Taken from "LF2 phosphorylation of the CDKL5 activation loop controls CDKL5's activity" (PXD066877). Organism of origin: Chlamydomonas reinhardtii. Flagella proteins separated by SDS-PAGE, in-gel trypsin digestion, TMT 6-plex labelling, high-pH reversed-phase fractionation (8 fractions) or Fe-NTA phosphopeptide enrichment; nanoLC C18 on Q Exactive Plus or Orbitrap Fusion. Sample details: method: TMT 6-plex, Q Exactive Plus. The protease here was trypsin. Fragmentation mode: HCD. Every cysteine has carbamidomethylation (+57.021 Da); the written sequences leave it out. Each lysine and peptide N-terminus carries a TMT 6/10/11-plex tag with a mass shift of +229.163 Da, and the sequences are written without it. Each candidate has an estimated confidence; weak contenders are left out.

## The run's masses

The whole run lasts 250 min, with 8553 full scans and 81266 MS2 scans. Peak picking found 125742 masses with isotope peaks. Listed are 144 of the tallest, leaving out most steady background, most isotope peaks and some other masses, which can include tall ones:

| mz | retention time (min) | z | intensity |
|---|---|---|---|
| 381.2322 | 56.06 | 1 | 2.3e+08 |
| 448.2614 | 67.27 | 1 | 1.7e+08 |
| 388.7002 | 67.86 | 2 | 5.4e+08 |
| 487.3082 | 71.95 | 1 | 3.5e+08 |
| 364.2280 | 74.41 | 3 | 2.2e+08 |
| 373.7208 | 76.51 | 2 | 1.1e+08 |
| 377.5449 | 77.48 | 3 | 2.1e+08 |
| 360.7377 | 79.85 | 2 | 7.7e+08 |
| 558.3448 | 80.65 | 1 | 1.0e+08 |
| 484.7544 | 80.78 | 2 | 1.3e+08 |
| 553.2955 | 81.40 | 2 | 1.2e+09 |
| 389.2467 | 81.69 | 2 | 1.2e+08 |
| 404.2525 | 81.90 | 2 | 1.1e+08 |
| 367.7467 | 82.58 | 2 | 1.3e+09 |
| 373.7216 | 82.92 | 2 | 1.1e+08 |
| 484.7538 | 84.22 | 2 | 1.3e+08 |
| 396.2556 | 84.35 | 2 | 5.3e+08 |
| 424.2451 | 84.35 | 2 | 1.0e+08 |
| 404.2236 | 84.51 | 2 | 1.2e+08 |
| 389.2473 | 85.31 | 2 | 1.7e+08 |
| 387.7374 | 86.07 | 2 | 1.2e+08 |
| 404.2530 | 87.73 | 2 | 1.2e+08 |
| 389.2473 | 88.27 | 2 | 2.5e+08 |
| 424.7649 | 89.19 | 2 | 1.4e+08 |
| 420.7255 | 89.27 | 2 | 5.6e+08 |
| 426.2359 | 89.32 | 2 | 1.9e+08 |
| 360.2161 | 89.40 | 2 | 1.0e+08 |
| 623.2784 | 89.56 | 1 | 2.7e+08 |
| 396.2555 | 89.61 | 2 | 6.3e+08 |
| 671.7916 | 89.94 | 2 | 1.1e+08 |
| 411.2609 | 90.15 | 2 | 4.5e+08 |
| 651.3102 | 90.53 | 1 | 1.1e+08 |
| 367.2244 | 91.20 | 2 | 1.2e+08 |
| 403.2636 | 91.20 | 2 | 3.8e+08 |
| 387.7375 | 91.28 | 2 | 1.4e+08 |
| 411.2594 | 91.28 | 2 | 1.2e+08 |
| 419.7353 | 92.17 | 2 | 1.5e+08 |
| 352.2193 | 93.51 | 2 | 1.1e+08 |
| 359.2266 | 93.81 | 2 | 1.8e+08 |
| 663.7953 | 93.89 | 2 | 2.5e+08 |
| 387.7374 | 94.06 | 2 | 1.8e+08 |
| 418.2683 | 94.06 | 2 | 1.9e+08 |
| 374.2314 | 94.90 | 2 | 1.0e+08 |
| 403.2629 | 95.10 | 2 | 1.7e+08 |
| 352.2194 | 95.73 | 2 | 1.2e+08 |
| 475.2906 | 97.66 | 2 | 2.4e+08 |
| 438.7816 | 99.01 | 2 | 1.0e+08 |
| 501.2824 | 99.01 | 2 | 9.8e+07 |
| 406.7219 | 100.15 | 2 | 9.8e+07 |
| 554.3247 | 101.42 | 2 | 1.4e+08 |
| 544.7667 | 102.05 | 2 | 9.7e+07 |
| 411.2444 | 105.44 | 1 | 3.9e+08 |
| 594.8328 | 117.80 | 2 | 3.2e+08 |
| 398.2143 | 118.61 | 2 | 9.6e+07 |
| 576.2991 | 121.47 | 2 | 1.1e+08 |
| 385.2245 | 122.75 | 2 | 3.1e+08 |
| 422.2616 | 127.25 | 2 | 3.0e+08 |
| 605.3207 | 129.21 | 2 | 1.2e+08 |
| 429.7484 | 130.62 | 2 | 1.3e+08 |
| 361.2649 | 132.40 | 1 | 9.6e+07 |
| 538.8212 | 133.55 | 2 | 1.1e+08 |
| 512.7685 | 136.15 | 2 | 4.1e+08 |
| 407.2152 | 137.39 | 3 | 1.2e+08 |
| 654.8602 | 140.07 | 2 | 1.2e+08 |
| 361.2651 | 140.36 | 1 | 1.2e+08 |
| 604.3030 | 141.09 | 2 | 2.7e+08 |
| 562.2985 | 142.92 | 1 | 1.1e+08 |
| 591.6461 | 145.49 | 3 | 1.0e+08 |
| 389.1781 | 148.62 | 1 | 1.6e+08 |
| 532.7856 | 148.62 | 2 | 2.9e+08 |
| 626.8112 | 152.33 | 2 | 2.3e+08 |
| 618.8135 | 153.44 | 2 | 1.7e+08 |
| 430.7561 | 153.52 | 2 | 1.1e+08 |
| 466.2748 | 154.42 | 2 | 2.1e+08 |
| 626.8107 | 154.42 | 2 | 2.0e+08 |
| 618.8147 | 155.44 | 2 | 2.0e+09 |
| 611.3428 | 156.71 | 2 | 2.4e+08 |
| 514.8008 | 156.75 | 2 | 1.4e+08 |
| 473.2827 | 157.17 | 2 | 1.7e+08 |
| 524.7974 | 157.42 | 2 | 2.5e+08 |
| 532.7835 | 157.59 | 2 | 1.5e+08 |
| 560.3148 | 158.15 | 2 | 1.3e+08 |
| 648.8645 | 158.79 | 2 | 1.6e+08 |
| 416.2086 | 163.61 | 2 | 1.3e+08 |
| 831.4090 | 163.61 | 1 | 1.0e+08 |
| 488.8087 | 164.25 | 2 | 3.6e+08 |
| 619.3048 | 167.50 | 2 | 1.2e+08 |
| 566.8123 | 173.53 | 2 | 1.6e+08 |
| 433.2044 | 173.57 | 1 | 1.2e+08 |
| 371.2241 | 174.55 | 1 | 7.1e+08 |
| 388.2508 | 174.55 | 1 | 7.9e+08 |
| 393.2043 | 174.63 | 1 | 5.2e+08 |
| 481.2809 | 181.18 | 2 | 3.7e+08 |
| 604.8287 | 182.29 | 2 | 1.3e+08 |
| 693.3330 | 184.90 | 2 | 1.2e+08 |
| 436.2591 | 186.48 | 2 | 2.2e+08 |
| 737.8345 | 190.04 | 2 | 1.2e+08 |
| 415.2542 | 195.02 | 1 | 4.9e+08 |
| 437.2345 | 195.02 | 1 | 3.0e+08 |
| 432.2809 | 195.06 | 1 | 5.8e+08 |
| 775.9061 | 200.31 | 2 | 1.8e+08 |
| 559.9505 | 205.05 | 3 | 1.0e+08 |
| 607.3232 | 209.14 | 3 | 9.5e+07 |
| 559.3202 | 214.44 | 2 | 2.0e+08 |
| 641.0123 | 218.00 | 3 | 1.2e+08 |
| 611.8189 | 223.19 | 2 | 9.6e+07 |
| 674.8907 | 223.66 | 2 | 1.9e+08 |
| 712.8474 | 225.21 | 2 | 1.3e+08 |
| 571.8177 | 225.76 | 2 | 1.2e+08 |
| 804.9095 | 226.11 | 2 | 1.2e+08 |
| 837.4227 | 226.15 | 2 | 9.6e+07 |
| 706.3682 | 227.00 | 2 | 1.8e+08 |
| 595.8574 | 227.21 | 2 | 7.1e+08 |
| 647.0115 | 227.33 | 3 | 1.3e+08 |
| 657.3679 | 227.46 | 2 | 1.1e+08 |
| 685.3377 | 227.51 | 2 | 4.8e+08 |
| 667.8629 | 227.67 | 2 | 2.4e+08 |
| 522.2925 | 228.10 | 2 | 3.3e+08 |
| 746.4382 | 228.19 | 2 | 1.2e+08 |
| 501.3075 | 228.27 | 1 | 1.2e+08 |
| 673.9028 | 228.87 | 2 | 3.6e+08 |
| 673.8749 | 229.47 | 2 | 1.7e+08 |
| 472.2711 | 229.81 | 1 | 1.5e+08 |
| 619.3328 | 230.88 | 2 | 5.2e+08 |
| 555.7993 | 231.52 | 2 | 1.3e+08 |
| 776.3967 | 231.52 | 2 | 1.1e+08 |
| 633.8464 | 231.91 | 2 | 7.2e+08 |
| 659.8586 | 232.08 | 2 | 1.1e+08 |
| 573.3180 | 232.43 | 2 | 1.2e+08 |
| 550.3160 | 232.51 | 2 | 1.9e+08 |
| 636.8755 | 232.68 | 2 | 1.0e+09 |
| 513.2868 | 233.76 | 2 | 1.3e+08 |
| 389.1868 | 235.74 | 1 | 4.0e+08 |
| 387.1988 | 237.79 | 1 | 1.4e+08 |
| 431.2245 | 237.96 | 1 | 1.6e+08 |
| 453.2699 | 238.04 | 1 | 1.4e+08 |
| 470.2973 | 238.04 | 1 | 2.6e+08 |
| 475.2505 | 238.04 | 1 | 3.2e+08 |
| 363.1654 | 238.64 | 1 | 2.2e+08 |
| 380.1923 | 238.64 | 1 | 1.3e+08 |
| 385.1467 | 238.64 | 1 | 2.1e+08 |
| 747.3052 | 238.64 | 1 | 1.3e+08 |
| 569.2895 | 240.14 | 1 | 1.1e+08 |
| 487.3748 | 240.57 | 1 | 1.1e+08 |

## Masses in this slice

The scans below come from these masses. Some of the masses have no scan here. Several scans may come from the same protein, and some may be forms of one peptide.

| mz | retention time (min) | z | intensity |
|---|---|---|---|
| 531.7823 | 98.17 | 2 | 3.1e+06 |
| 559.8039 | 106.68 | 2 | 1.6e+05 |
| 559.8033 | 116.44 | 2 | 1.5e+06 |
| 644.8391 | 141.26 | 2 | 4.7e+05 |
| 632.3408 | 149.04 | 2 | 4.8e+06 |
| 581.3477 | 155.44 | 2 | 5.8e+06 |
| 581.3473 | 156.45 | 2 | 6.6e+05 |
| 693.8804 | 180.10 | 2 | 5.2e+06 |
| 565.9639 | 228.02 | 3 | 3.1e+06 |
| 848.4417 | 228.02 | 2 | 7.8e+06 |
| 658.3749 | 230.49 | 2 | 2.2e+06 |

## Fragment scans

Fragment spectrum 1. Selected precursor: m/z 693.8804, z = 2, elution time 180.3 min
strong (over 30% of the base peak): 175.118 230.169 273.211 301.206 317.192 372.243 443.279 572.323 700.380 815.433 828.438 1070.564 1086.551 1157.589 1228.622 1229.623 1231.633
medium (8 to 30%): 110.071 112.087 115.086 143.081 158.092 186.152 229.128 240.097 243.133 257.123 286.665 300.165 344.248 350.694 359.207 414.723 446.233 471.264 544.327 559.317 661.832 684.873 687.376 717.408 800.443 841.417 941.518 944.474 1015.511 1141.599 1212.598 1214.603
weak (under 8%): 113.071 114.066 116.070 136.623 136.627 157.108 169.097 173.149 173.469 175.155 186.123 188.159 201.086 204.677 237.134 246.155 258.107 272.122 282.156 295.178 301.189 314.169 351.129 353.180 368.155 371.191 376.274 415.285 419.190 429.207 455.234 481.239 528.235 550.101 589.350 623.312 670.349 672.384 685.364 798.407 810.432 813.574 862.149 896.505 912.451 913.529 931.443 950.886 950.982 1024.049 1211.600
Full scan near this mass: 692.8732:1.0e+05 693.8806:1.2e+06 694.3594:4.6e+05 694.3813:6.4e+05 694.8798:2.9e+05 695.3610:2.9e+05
Sequence: AAAEQQLEAAR
Assignment confidence: very strong, 99%
Protein: Uncharacterized protein (CHLRE_01g040600v5, A0A2K3E7E5)
Peak labels:
175.118: y1 +R
246.155: y2 +A
317.192: y3 +A
446.233: y4 +E
559.317: y5 +L
687.376: y6 +Q
815.433: y7 +Q
944.474: y8 +E
1015.511: y9 +A
1086.551: y10 +A
301.206: b1 +A
372.243: b2 +A
443.279: b3 +A
572.323: b4 +E
700.380: b5 +Q
828.438: b6 +Q
941.518: b7 +L
1070.564: b8 +E
1141.599: b9 +A
157.108: y1-H2O
158.092: y1-NH3
229.128: y2-NH3
300.165: y3-NH3
429.207: y4-NH3
670.349: y6-NH3
798.407: y7-NH3
810.432: b6-H2O
273.211: a1
344.248: a2
415.285: a3
544.327: a4
672.384: a5
800.443: a6
913.529: a7
684.873: prec-H2O++
685.364: prec-NH3++
115.086: internal AA-CO
143.081: internal AA
201.086: internal AE
240.097: internal EQ-H2O
243.133: internal LE
257.123: internal QQ
258.107: internal EQ
272.122: internal AAE
314.169: internal LEA
353.180: internal QLE-H2O
371.191: internal QLE
112.087: imm. R-NH3
230.169: intact tag

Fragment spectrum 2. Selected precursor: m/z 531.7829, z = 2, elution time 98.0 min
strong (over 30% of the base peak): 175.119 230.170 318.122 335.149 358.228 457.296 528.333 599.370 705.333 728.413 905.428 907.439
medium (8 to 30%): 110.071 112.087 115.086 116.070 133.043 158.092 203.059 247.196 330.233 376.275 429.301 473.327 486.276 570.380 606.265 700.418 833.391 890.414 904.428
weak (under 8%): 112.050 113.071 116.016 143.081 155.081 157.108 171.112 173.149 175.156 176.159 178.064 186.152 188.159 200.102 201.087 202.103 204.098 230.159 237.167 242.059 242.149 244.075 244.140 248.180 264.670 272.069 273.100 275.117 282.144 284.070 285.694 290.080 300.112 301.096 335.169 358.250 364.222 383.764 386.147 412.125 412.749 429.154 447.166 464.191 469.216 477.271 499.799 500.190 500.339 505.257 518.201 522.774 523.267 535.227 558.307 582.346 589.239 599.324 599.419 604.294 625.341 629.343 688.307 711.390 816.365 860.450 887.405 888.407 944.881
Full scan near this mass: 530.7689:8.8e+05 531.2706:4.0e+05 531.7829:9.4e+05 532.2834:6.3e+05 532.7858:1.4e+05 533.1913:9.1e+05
Sequence: QVAAECR
Assignment confidence: very strong, 99%
Protein: Uncharacterized protein (CHLRE_01g040600v5, A0A2K3E7E5)
Peak labels:
175.119: y1 +R
335.149: y2 +C
464.191: y3 +E
535.227: y4 +A
606.265: y5 +A
705.333: y6 +V
358.228: b1 +Q
457.296: b2 +V
528.333: b3 +A
599.370: b4 +A
728.413: b5 +E
157.108: y1-H2O
158.092: y1-NH3
318.122: y2-NH3
447.166: y3-NH3
518.201: y4-NH3
589.239: y5-NH3
688.307: y6-NH3
582.346: b4-NH3
711.390: b5-NH3
330.233: a1
429.301: a2
500.339: a3
700.418: a5
522.774: prec-H2O++
523.267: prec-NH3++
115.086: internal AA-CO
143.081: internal AA
171.112: internal VA
201.087: internal AE
242.149: internal VAA
272.069: internal EC-H2O
290.080: internal EC
112.087: imm. R-NH3
133.043: imm. C(cam)
230.170: intact tag

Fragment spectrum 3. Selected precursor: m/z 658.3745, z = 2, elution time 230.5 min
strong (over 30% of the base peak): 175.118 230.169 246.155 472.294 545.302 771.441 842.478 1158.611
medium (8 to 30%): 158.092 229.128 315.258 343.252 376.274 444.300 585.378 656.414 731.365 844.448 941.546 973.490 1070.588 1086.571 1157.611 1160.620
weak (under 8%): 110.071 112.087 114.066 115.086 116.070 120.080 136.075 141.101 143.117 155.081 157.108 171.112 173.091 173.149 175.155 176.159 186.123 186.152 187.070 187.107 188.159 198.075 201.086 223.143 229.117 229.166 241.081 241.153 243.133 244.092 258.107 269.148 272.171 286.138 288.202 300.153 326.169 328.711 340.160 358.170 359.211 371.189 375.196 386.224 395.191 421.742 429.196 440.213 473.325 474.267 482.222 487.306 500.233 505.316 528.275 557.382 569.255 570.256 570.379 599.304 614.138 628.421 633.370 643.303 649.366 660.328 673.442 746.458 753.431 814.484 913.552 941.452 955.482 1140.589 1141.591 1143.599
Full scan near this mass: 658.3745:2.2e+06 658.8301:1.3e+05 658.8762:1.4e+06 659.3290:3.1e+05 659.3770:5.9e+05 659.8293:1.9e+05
Sequence: LELADAVEAR
Assignment confidence: very strong, 99%
Protein: Uncharacterized protein (CHLRE_01g040600v5, A0A2K3E7E5)
Peak labels:
175.118: y1 +R
246.155: y2 +A
375.196: y3 +E
474.267: y4 +V
545.302: y5 +A
660.328: y6 +D
731.365: y7 +A
844.448: y8 +L
973.490: y9 +E
343.252: b1 +L
472.294: b2 +E
585.378: b3 +L
656.414: b4 +A
771.441: b5 +D
842.478: b6 +A
941.546: b7 +V
1070.588: b8 +E
157.108: y1-H2O
158.092: y1-NH3
229.128: y2-NH3
358.170: y3-NH3
528.275: y5-NH3
643.303: y6-NH3
955.482: y9-H2O
753.431: b5-H2O
315.258: a1
444.300: a2
557.382: a3
628.421: a4
814.484: a6
913.552: a7
649.366: prec-H2O++
143.117: internal AV-CO
171.112: internal AV
173.091: internal EA-CO
187.070: internal AD
201.086: internal EA
229.117: internal VE
243.133: internal EL
258.107: internal ADA
286.138: internal DAV
300.153: internal LAD
371.189: internal LADA
429.196: internal ELAD
112.087: imm. R-NH3
230.169: intact tag

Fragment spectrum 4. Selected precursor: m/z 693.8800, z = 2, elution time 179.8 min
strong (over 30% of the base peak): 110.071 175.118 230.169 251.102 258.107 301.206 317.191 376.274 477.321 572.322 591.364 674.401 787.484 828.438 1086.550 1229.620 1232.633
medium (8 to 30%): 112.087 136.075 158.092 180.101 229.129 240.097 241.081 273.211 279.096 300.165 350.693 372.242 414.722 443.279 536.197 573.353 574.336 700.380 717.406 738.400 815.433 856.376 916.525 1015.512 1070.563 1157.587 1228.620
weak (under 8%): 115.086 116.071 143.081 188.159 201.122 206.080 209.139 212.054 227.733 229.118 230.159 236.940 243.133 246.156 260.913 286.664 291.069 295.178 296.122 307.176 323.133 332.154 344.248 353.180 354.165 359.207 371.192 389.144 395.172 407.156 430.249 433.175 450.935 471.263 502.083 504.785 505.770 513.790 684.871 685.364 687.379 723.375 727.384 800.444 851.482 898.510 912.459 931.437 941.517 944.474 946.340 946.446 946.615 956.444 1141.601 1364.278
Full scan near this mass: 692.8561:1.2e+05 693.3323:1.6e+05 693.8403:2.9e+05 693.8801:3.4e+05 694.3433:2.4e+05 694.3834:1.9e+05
Same precursor as scan 1. The peaks in common include scan 1's y1, y2, y3, y6, y7, y8, y9 and y10.
Sequence: AAAEQQLEAAR
Assignment confidence: very strong, 99%
Protein: Uncharacterized protein (CHLRE_01g040600v5, A0A2K3E7E5)
Peak labels:
175.118: y1 +R
246.156: y2 +A
317.191: y3 +A
687.379: y6 +QLE
815.433: y7 +Q
944.474: y8 +E
1015.512: y9 +A
1086.550: y10 +A
301.206: b1 +A
372.242: b2 +A
443.279: b3 +A
572.322: b4 +E
700.380: b5 +Q
828.438: b6 +Q
941.517: b7 +L
1070.563: b8 +E
1141.601: b9 +A
158.092: y1-NH3
229.129: y2-NH3
300.165: y3-NH3
273.211: a1
344.248: a2
800.444: a6
684.871: prec-H2O++
685.364: prec-NH3++
353.180: internal QLE-H2O
371.192: internal QLE
112.087: imm. R-NH3
230.169: intact tag

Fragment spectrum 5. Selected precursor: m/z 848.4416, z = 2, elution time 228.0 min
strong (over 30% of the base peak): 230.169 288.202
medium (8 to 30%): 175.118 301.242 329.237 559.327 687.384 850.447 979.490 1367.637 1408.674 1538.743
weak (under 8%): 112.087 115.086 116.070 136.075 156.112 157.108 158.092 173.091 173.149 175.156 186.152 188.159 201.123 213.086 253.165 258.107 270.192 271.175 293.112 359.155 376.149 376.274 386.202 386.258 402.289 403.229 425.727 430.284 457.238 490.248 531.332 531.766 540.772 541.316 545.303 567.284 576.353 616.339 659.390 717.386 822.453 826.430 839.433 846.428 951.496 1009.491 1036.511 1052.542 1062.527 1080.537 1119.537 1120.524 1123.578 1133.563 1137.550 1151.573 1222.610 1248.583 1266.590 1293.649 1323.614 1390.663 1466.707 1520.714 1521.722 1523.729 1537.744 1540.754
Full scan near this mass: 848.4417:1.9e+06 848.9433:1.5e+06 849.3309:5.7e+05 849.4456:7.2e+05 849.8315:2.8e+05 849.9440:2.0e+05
Sequence: VTEQYETAAADLR
Assignment confidence: very strong, 99%
Protein: Uncharacterized protein (CHLRE_01g040600v5, A0A2K3E7E5)
Peak labels:
175.118: y1 +R
288.202: y2 +L
403.229: y3 +D
545.303: y5 +AA
616.339: y6 +A
717.386: y7 +T
846.428: y8 +E
1009.491: y9 +Y
1137.550: y10 +Q
1266.590: y11 +E
1367.637: y12 +T
329.237: b1 +V
430.284: b2 +T
559.327: b3 +E
687.384: b4 +Q
850.447: b5 +Y
979.490: b6 +E
1080.537: b7 +T
1151.573: b8 +A
1222.610: b9 +A
1293.649: b10 +A
1408.674: b11 +D
157.108: y1-H2O
158.092: y1-NH3
270.192: y2-H2O
271.175: y2-NH3
386.202: y3-NH3
457.238: y4-NH3
1119.537: y10-H2O
1120.524: y10-NH3
1248.583: y11-H2O
541.316: b3-H2O
1062.527: b7-H2O
1133.563: b8-H2O
1390.663: b11-H2O
301.242: a1
402.289: a2
531.332: a3
659.390: a4
822.453: a5
951.496: a6
1052.542: a7
1123.578: a8
839.433: prec-H2O++
173.091: internal TA
258.107: internal EQ
293.112: internal YE
359.155: internal TEQ
112.087: imm. R-NH3
136.075: imm. Y
230.169: intact tag

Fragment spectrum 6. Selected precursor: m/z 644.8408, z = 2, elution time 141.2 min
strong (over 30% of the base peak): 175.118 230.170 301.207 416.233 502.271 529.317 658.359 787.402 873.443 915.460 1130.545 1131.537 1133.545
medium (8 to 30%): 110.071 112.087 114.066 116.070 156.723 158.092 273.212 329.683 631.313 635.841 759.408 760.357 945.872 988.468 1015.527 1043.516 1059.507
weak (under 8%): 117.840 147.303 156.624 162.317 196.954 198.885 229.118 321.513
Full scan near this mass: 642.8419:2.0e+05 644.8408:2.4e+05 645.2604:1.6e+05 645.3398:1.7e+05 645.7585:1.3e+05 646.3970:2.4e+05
Sequence: ADLEEQQAR
Assignment confidence: very strong, 99%
Protein: Uncharacterized protein (CHLRE_01g040600v5, A0A2K3E7E5)
Peak labels:
175.118: y1 +R
502.271: y4 +QQA
631.313: y5 +E
760.357: y6 +E
873.443: y7 +L
988.468: y8 +D
301.207: b1 +A
416.233: b2 +D
529.317: b3 +L
658.359: b4 +E
787.402: b5 +E
915.460: b6 +Q
1043.516: b7 +Q
158.092: y1-NH3
273.212: a1
759.408: a5
1015.527: a7
229.118: internal DL
112.087: imm. R-NH3
230.170: intact tag

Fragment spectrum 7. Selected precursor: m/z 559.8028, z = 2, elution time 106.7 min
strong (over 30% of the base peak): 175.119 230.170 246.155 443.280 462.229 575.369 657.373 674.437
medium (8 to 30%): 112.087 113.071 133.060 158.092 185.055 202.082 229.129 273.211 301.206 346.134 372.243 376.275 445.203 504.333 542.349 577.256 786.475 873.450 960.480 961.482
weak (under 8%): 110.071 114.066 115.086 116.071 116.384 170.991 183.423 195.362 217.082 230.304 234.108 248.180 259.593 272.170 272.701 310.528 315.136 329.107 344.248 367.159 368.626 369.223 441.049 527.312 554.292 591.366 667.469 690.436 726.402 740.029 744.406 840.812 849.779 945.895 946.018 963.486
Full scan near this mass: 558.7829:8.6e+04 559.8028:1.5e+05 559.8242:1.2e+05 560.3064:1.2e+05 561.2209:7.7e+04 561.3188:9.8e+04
Sequence: AAAVDSEAR
Assignment confidence: very strong, 99%
Protein: Uncharacterized protein (CHLRE_01g040600v5, A0A2K3E7E5)
Peak labels:
175.119: y1 +R
246.155: y2 +A
462.229: y4 +SE
577.256: y5 +D
301.206: b1 +A
372.243: b2 +A
443.280: b3 +A
542.349: b4 +V
657.373: b5 +D
744.406: b6 +S
873.450: b7 +E
158.092: y1-NH3
229.129: y2-NH3
445.203: y4-NH3
726.402: b6-H2O
273.211: a1
344.248: a2
217.082: internal SE
112.087: imm. R-NH3
230.170: intact tag

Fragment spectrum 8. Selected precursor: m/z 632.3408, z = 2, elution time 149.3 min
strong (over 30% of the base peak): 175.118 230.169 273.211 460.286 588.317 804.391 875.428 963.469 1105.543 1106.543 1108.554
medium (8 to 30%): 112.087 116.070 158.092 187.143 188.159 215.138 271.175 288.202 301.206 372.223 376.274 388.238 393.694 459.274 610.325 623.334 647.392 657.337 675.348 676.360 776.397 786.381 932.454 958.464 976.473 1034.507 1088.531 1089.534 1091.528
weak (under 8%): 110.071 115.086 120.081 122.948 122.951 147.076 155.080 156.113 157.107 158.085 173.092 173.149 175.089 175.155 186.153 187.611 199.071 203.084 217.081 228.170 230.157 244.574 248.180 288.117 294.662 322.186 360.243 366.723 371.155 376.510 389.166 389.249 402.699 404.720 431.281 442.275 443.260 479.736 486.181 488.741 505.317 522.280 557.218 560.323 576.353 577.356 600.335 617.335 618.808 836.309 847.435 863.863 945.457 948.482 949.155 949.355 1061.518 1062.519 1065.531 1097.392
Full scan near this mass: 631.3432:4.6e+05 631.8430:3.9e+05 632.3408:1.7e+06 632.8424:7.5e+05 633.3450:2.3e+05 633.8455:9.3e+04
Sequence: ASAESEATLR
Assignment confidence: very strong, 99%
Protein: Uncharacterized protein (CHLRE_01g040600v5, A0A2K3E7E5)
Peak labels:
175.118: y1 +R
288.202: y2 +L
389.249: y3 +T
460.286: y4 +A
676.360: y6 +SE
963.469: y9 +SAE
301.206: b1 +A
388.238: b2 +S
459.274: b3 +A
588.317: b4 +E
675.348: b5 +S
804.391: b6 +E
875.428: b7 +A
976.473: b8 +T
157.107: y1-H2O
158.092: y1-NH3
271.175: y2-NH3
372.223: y3-NH3
442.275: y4-H2O
443.260: y4-NH3
945.457: y9-H2O
657.337: b5-H2O
786.381: b6-H2O
958.464: b8-H2O
273.211: a1
360.243: a2
431.281: a3
560.323: a4
776.397: a6
847.435: a7
948.482: a8
623.334: prec-H2O++
155.080: internal AT-H2O
173.092: internal AT
187.143: internal TL-CO
199.071: internal ES-H2O
215.138: internal TL
217.081: internal ES
288.117: internal SAE
389.166: internal SEAT
112.087: imm. R-NH3
230.169: intact tag

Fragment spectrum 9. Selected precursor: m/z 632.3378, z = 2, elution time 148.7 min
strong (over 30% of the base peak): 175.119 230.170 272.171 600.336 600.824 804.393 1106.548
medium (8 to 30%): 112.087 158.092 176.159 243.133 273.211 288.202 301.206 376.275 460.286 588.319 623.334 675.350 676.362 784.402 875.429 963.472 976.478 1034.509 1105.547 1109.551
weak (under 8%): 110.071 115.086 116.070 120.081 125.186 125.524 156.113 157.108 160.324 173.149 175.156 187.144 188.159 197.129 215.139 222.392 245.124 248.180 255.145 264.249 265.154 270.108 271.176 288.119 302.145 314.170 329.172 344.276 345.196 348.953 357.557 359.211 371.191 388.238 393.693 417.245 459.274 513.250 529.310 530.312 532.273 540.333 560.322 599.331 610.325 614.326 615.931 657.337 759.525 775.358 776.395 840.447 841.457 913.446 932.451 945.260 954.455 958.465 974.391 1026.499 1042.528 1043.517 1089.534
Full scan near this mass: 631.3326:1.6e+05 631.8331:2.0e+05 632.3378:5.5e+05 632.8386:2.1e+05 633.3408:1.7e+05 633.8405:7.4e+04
The same precursor as scan 8. Shared peaks include scan 8's b6, b7, b8, y1, y2, y4, y6 and y9.
Sequence: ASAESEATLR
Assignment confidence: very strong, 99%
Protein: Uncharacterized protein (CHLRE_01g040600v5, A0A2K3E7E5)
Peak labels:
175.119: y1 +R
288.202: y2 +L
460.286: y4 +AT
676.362: y6 +SE
963.472: y9 +SAE
301.206: b1 +A
388.238: b2 +S
459.274: b3 +A
588.319: b4 +E
675.350: b5 +S
804.393: b6 +E
875.429: b7 +A
976.478: b8 +T
157.108: y1-H2O
158.092: y1-NH3
271.176: y2-NH3
657.337: b5-H2O
958.465: b8-H2O
273.211: a1
560.322: a4
776.395: a6
623.334: prec-H2O++
270.108: internal SAE-H2O
288.119: internal SAE
112.087: imm. R-NH3
230.170: intact tag

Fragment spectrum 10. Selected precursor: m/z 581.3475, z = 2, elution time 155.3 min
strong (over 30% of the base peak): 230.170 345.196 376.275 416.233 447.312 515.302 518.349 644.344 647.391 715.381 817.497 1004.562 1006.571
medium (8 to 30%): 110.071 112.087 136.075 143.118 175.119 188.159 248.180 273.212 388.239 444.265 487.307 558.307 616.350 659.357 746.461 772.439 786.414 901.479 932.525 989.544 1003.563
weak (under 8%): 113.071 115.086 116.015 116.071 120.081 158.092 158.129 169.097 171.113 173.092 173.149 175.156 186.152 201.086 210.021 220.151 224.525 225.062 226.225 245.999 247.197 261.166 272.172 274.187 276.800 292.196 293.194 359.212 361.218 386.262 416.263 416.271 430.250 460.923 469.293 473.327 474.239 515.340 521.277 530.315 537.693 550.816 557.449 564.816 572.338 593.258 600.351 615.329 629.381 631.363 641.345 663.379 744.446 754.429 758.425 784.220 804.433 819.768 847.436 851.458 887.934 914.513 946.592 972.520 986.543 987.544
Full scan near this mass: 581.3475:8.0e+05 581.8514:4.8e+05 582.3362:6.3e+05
Sequence: DAVEAAK
Assignment confidence: very strong, 99%
Protein: Uncharacterized protein (CHLRE_01g040600v5, A0A2K3E7E5)
Peak labels:
376.275: y1 +K
447.312: y2 +A
518.349: y3 +A
647.391: y4 +E
746.461: y5 +V
817.497: y6 +A
345.196: b1 +D
416.233: b2 +A
515.302: b3 +V
644.344: b4 +E
715.381: b5 +A
786.414: b6 +A
629.381: y4-H2O
388.239: a2
487.307: a3
616.350: a4
758.425: a6
572.338: prec-H2O++
143.118: internal AV-CO
171.113: internal AV
173.092: internal EA-CO
201.086: internal EA
230.170: intact tag

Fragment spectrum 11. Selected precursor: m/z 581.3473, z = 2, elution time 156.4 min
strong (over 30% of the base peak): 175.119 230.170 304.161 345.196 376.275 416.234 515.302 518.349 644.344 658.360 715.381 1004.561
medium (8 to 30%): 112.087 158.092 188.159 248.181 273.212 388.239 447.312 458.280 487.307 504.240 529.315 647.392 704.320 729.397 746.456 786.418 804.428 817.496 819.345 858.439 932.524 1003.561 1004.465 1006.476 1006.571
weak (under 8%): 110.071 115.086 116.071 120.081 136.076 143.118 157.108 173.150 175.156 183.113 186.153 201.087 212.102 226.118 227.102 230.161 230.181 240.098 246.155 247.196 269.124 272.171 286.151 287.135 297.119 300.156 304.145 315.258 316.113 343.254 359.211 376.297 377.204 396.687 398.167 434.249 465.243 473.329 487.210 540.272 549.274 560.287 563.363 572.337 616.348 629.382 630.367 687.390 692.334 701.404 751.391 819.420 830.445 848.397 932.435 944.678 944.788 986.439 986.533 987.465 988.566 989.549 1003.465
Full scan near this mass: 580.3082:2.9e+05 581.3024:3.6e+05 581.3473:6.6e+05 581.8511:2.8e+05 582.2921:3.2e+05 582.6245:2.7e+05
Same precursor as scan 10. Recurring here: scan 10's b5, b6, y1, y2, y3, y4, y5 and y6.
Sequence: DAVEAAK
Assignment confidence: very strong, 99%
Protein: Uncharacterized protein (CHLRE_01g040600v5, A0A2K3E7E5)
Peak labels:
376.275: y1 +K
447.312: y2 +A
518.349: y3 +A
647.392: y4 +E
746.456: y5 +V
817.496: y6 +A
345.196: b1 +D
416.234: b2 +A
515.302: b3 +V
644.344: b4 +E
715.381: b5 +A
786.418: b6 +A
629.382: y4-H2O
630.367: y4-NH3
388.239: a2
487.307: a3
616.348: a4
687.390: a5
572.337: prec-H2O++
300.156: internal AVE
230.170: intact tag

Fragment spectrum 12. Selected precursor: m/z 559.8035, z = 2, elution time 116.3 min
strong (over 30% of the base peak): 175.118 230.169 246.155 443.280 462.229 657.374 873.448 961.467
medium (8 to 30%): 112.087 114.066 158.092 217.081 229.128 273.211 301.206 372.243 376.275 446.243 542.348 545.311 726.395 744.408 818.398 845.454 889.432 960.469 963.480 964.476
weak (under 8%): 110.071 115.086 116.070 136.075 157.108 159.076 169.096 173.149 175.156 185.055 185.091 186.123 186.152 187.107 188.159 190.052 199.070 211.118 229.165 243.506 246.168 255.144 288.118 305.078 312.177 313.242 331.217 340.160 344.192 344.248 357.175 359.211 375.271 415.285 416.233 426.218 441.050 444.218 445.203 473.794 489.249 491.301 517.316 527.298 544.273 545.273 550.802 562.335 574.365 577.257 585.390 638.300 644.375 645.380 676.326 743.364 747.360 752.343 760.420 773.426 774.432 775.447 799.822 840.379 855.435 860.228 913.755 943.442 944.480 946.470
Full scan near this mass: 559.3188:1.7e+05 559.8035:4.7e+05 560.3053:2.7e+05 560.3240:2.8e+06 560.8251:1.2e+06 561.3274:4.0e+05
The same precursor as scan 7, but 10 min later. Shared peaks include scan 7's b4, b5, b6, b7, y1, y2, y4 and y5.
Sequence: AAAVDSEAR
Assignment confidence: very strong, 99%
Protein: Uncharacterized protein (CHLRE_01g040600v5, A0A2K3E7E5)
Peak labels:
175.118: y1 +R
246.155: y2 +A
462.229: y4 +SE
577.257: y5 +D
676.326: y6 +V
747.360: y7 +A
818.398: y8 +A
301.206: b1 +A
372.243: b2 +A
443.280: b3 +A
542.348: b4 +V
657.374: b5 +D
744.408: b6 +S
873.448: b7 +E
944.480: b8 +A
157.108: y1-H2O
158.092: y1-NH3
229.128: y2-NH3
444.218: y4-H2O
445.203: y4-NH3
726.395: b6-H2O
855.435: b7-H2O
273.211: a1
344.248: a2
415.285: a3
845.454: a7
550.802: prec-H2O++
199.070: internal SE-H2O
217.081: internal SE
288.118: internal SEA
357.175: internal AAVD
112.087: imm. R-NH3
230.169: intact tag
Probably co-isolated: ESVVESNM(ox)ENHR (3+), giving y2 312.177, y3 426.218, b2 446.243, b3 545.311, b4 644.375, b5 773.426

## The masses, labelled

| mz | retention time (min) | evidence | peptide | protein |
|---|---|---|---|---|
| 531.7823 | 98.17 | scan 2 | QVAAECR | Uncharacterized protein (A0A2K3E7E5) |
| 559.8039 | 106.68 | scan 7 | AAAVDSEAR | Uncharacterized protein (A0A2K3E7E5) |
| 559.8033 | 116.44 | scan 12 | AAAVDSEAR | Uncharacterized protein (A0A2K3E7E5) |
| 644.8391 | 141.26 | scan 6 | ADLEEQQAR | Uncharacterized protein (A0A2K3E7E5) |
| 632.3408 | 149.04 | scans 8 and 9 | ASAESEATLR | Uncharacterized protein (A0A2K3E7E5) |
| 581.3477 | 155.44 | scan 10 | DAVEAAK | Uncharacterized protein (A0A2K3E7E5) |
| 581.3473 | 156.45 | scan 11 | DAVEAAK | Uncharacterized protein (A0A2K3E7E5) |
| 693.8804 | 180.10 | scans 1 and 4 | AAAEQQLEAAR | Uncharacterized protein (A0A2K3E7E5) |
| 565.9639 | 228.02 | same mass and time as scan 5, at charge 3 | VTEQYETAAADLR | Uncharacterized protein (A0A2K3E7E5) |
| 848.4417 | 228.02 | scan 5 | VTEQYETAAADLR | Uncharacterized protein (A0A2K3E7E5) |
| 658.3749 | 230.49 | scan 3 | LELADAVEAR | Uncharacterized protein (A0A2K3E7E5) |

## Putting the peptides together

- Scans 1, 2, 3, 4, 5, 6, 7, 8, 9, 10, 11 and 12: 8 peptides of Uncharacterized protein (CHLRE_01g040600v5, A0A2K3E7E5). These scans cover residues 367-373, 482-492, 521-527, 606-627, 673-682, 686-695 and 834-842 of its 1794 residues.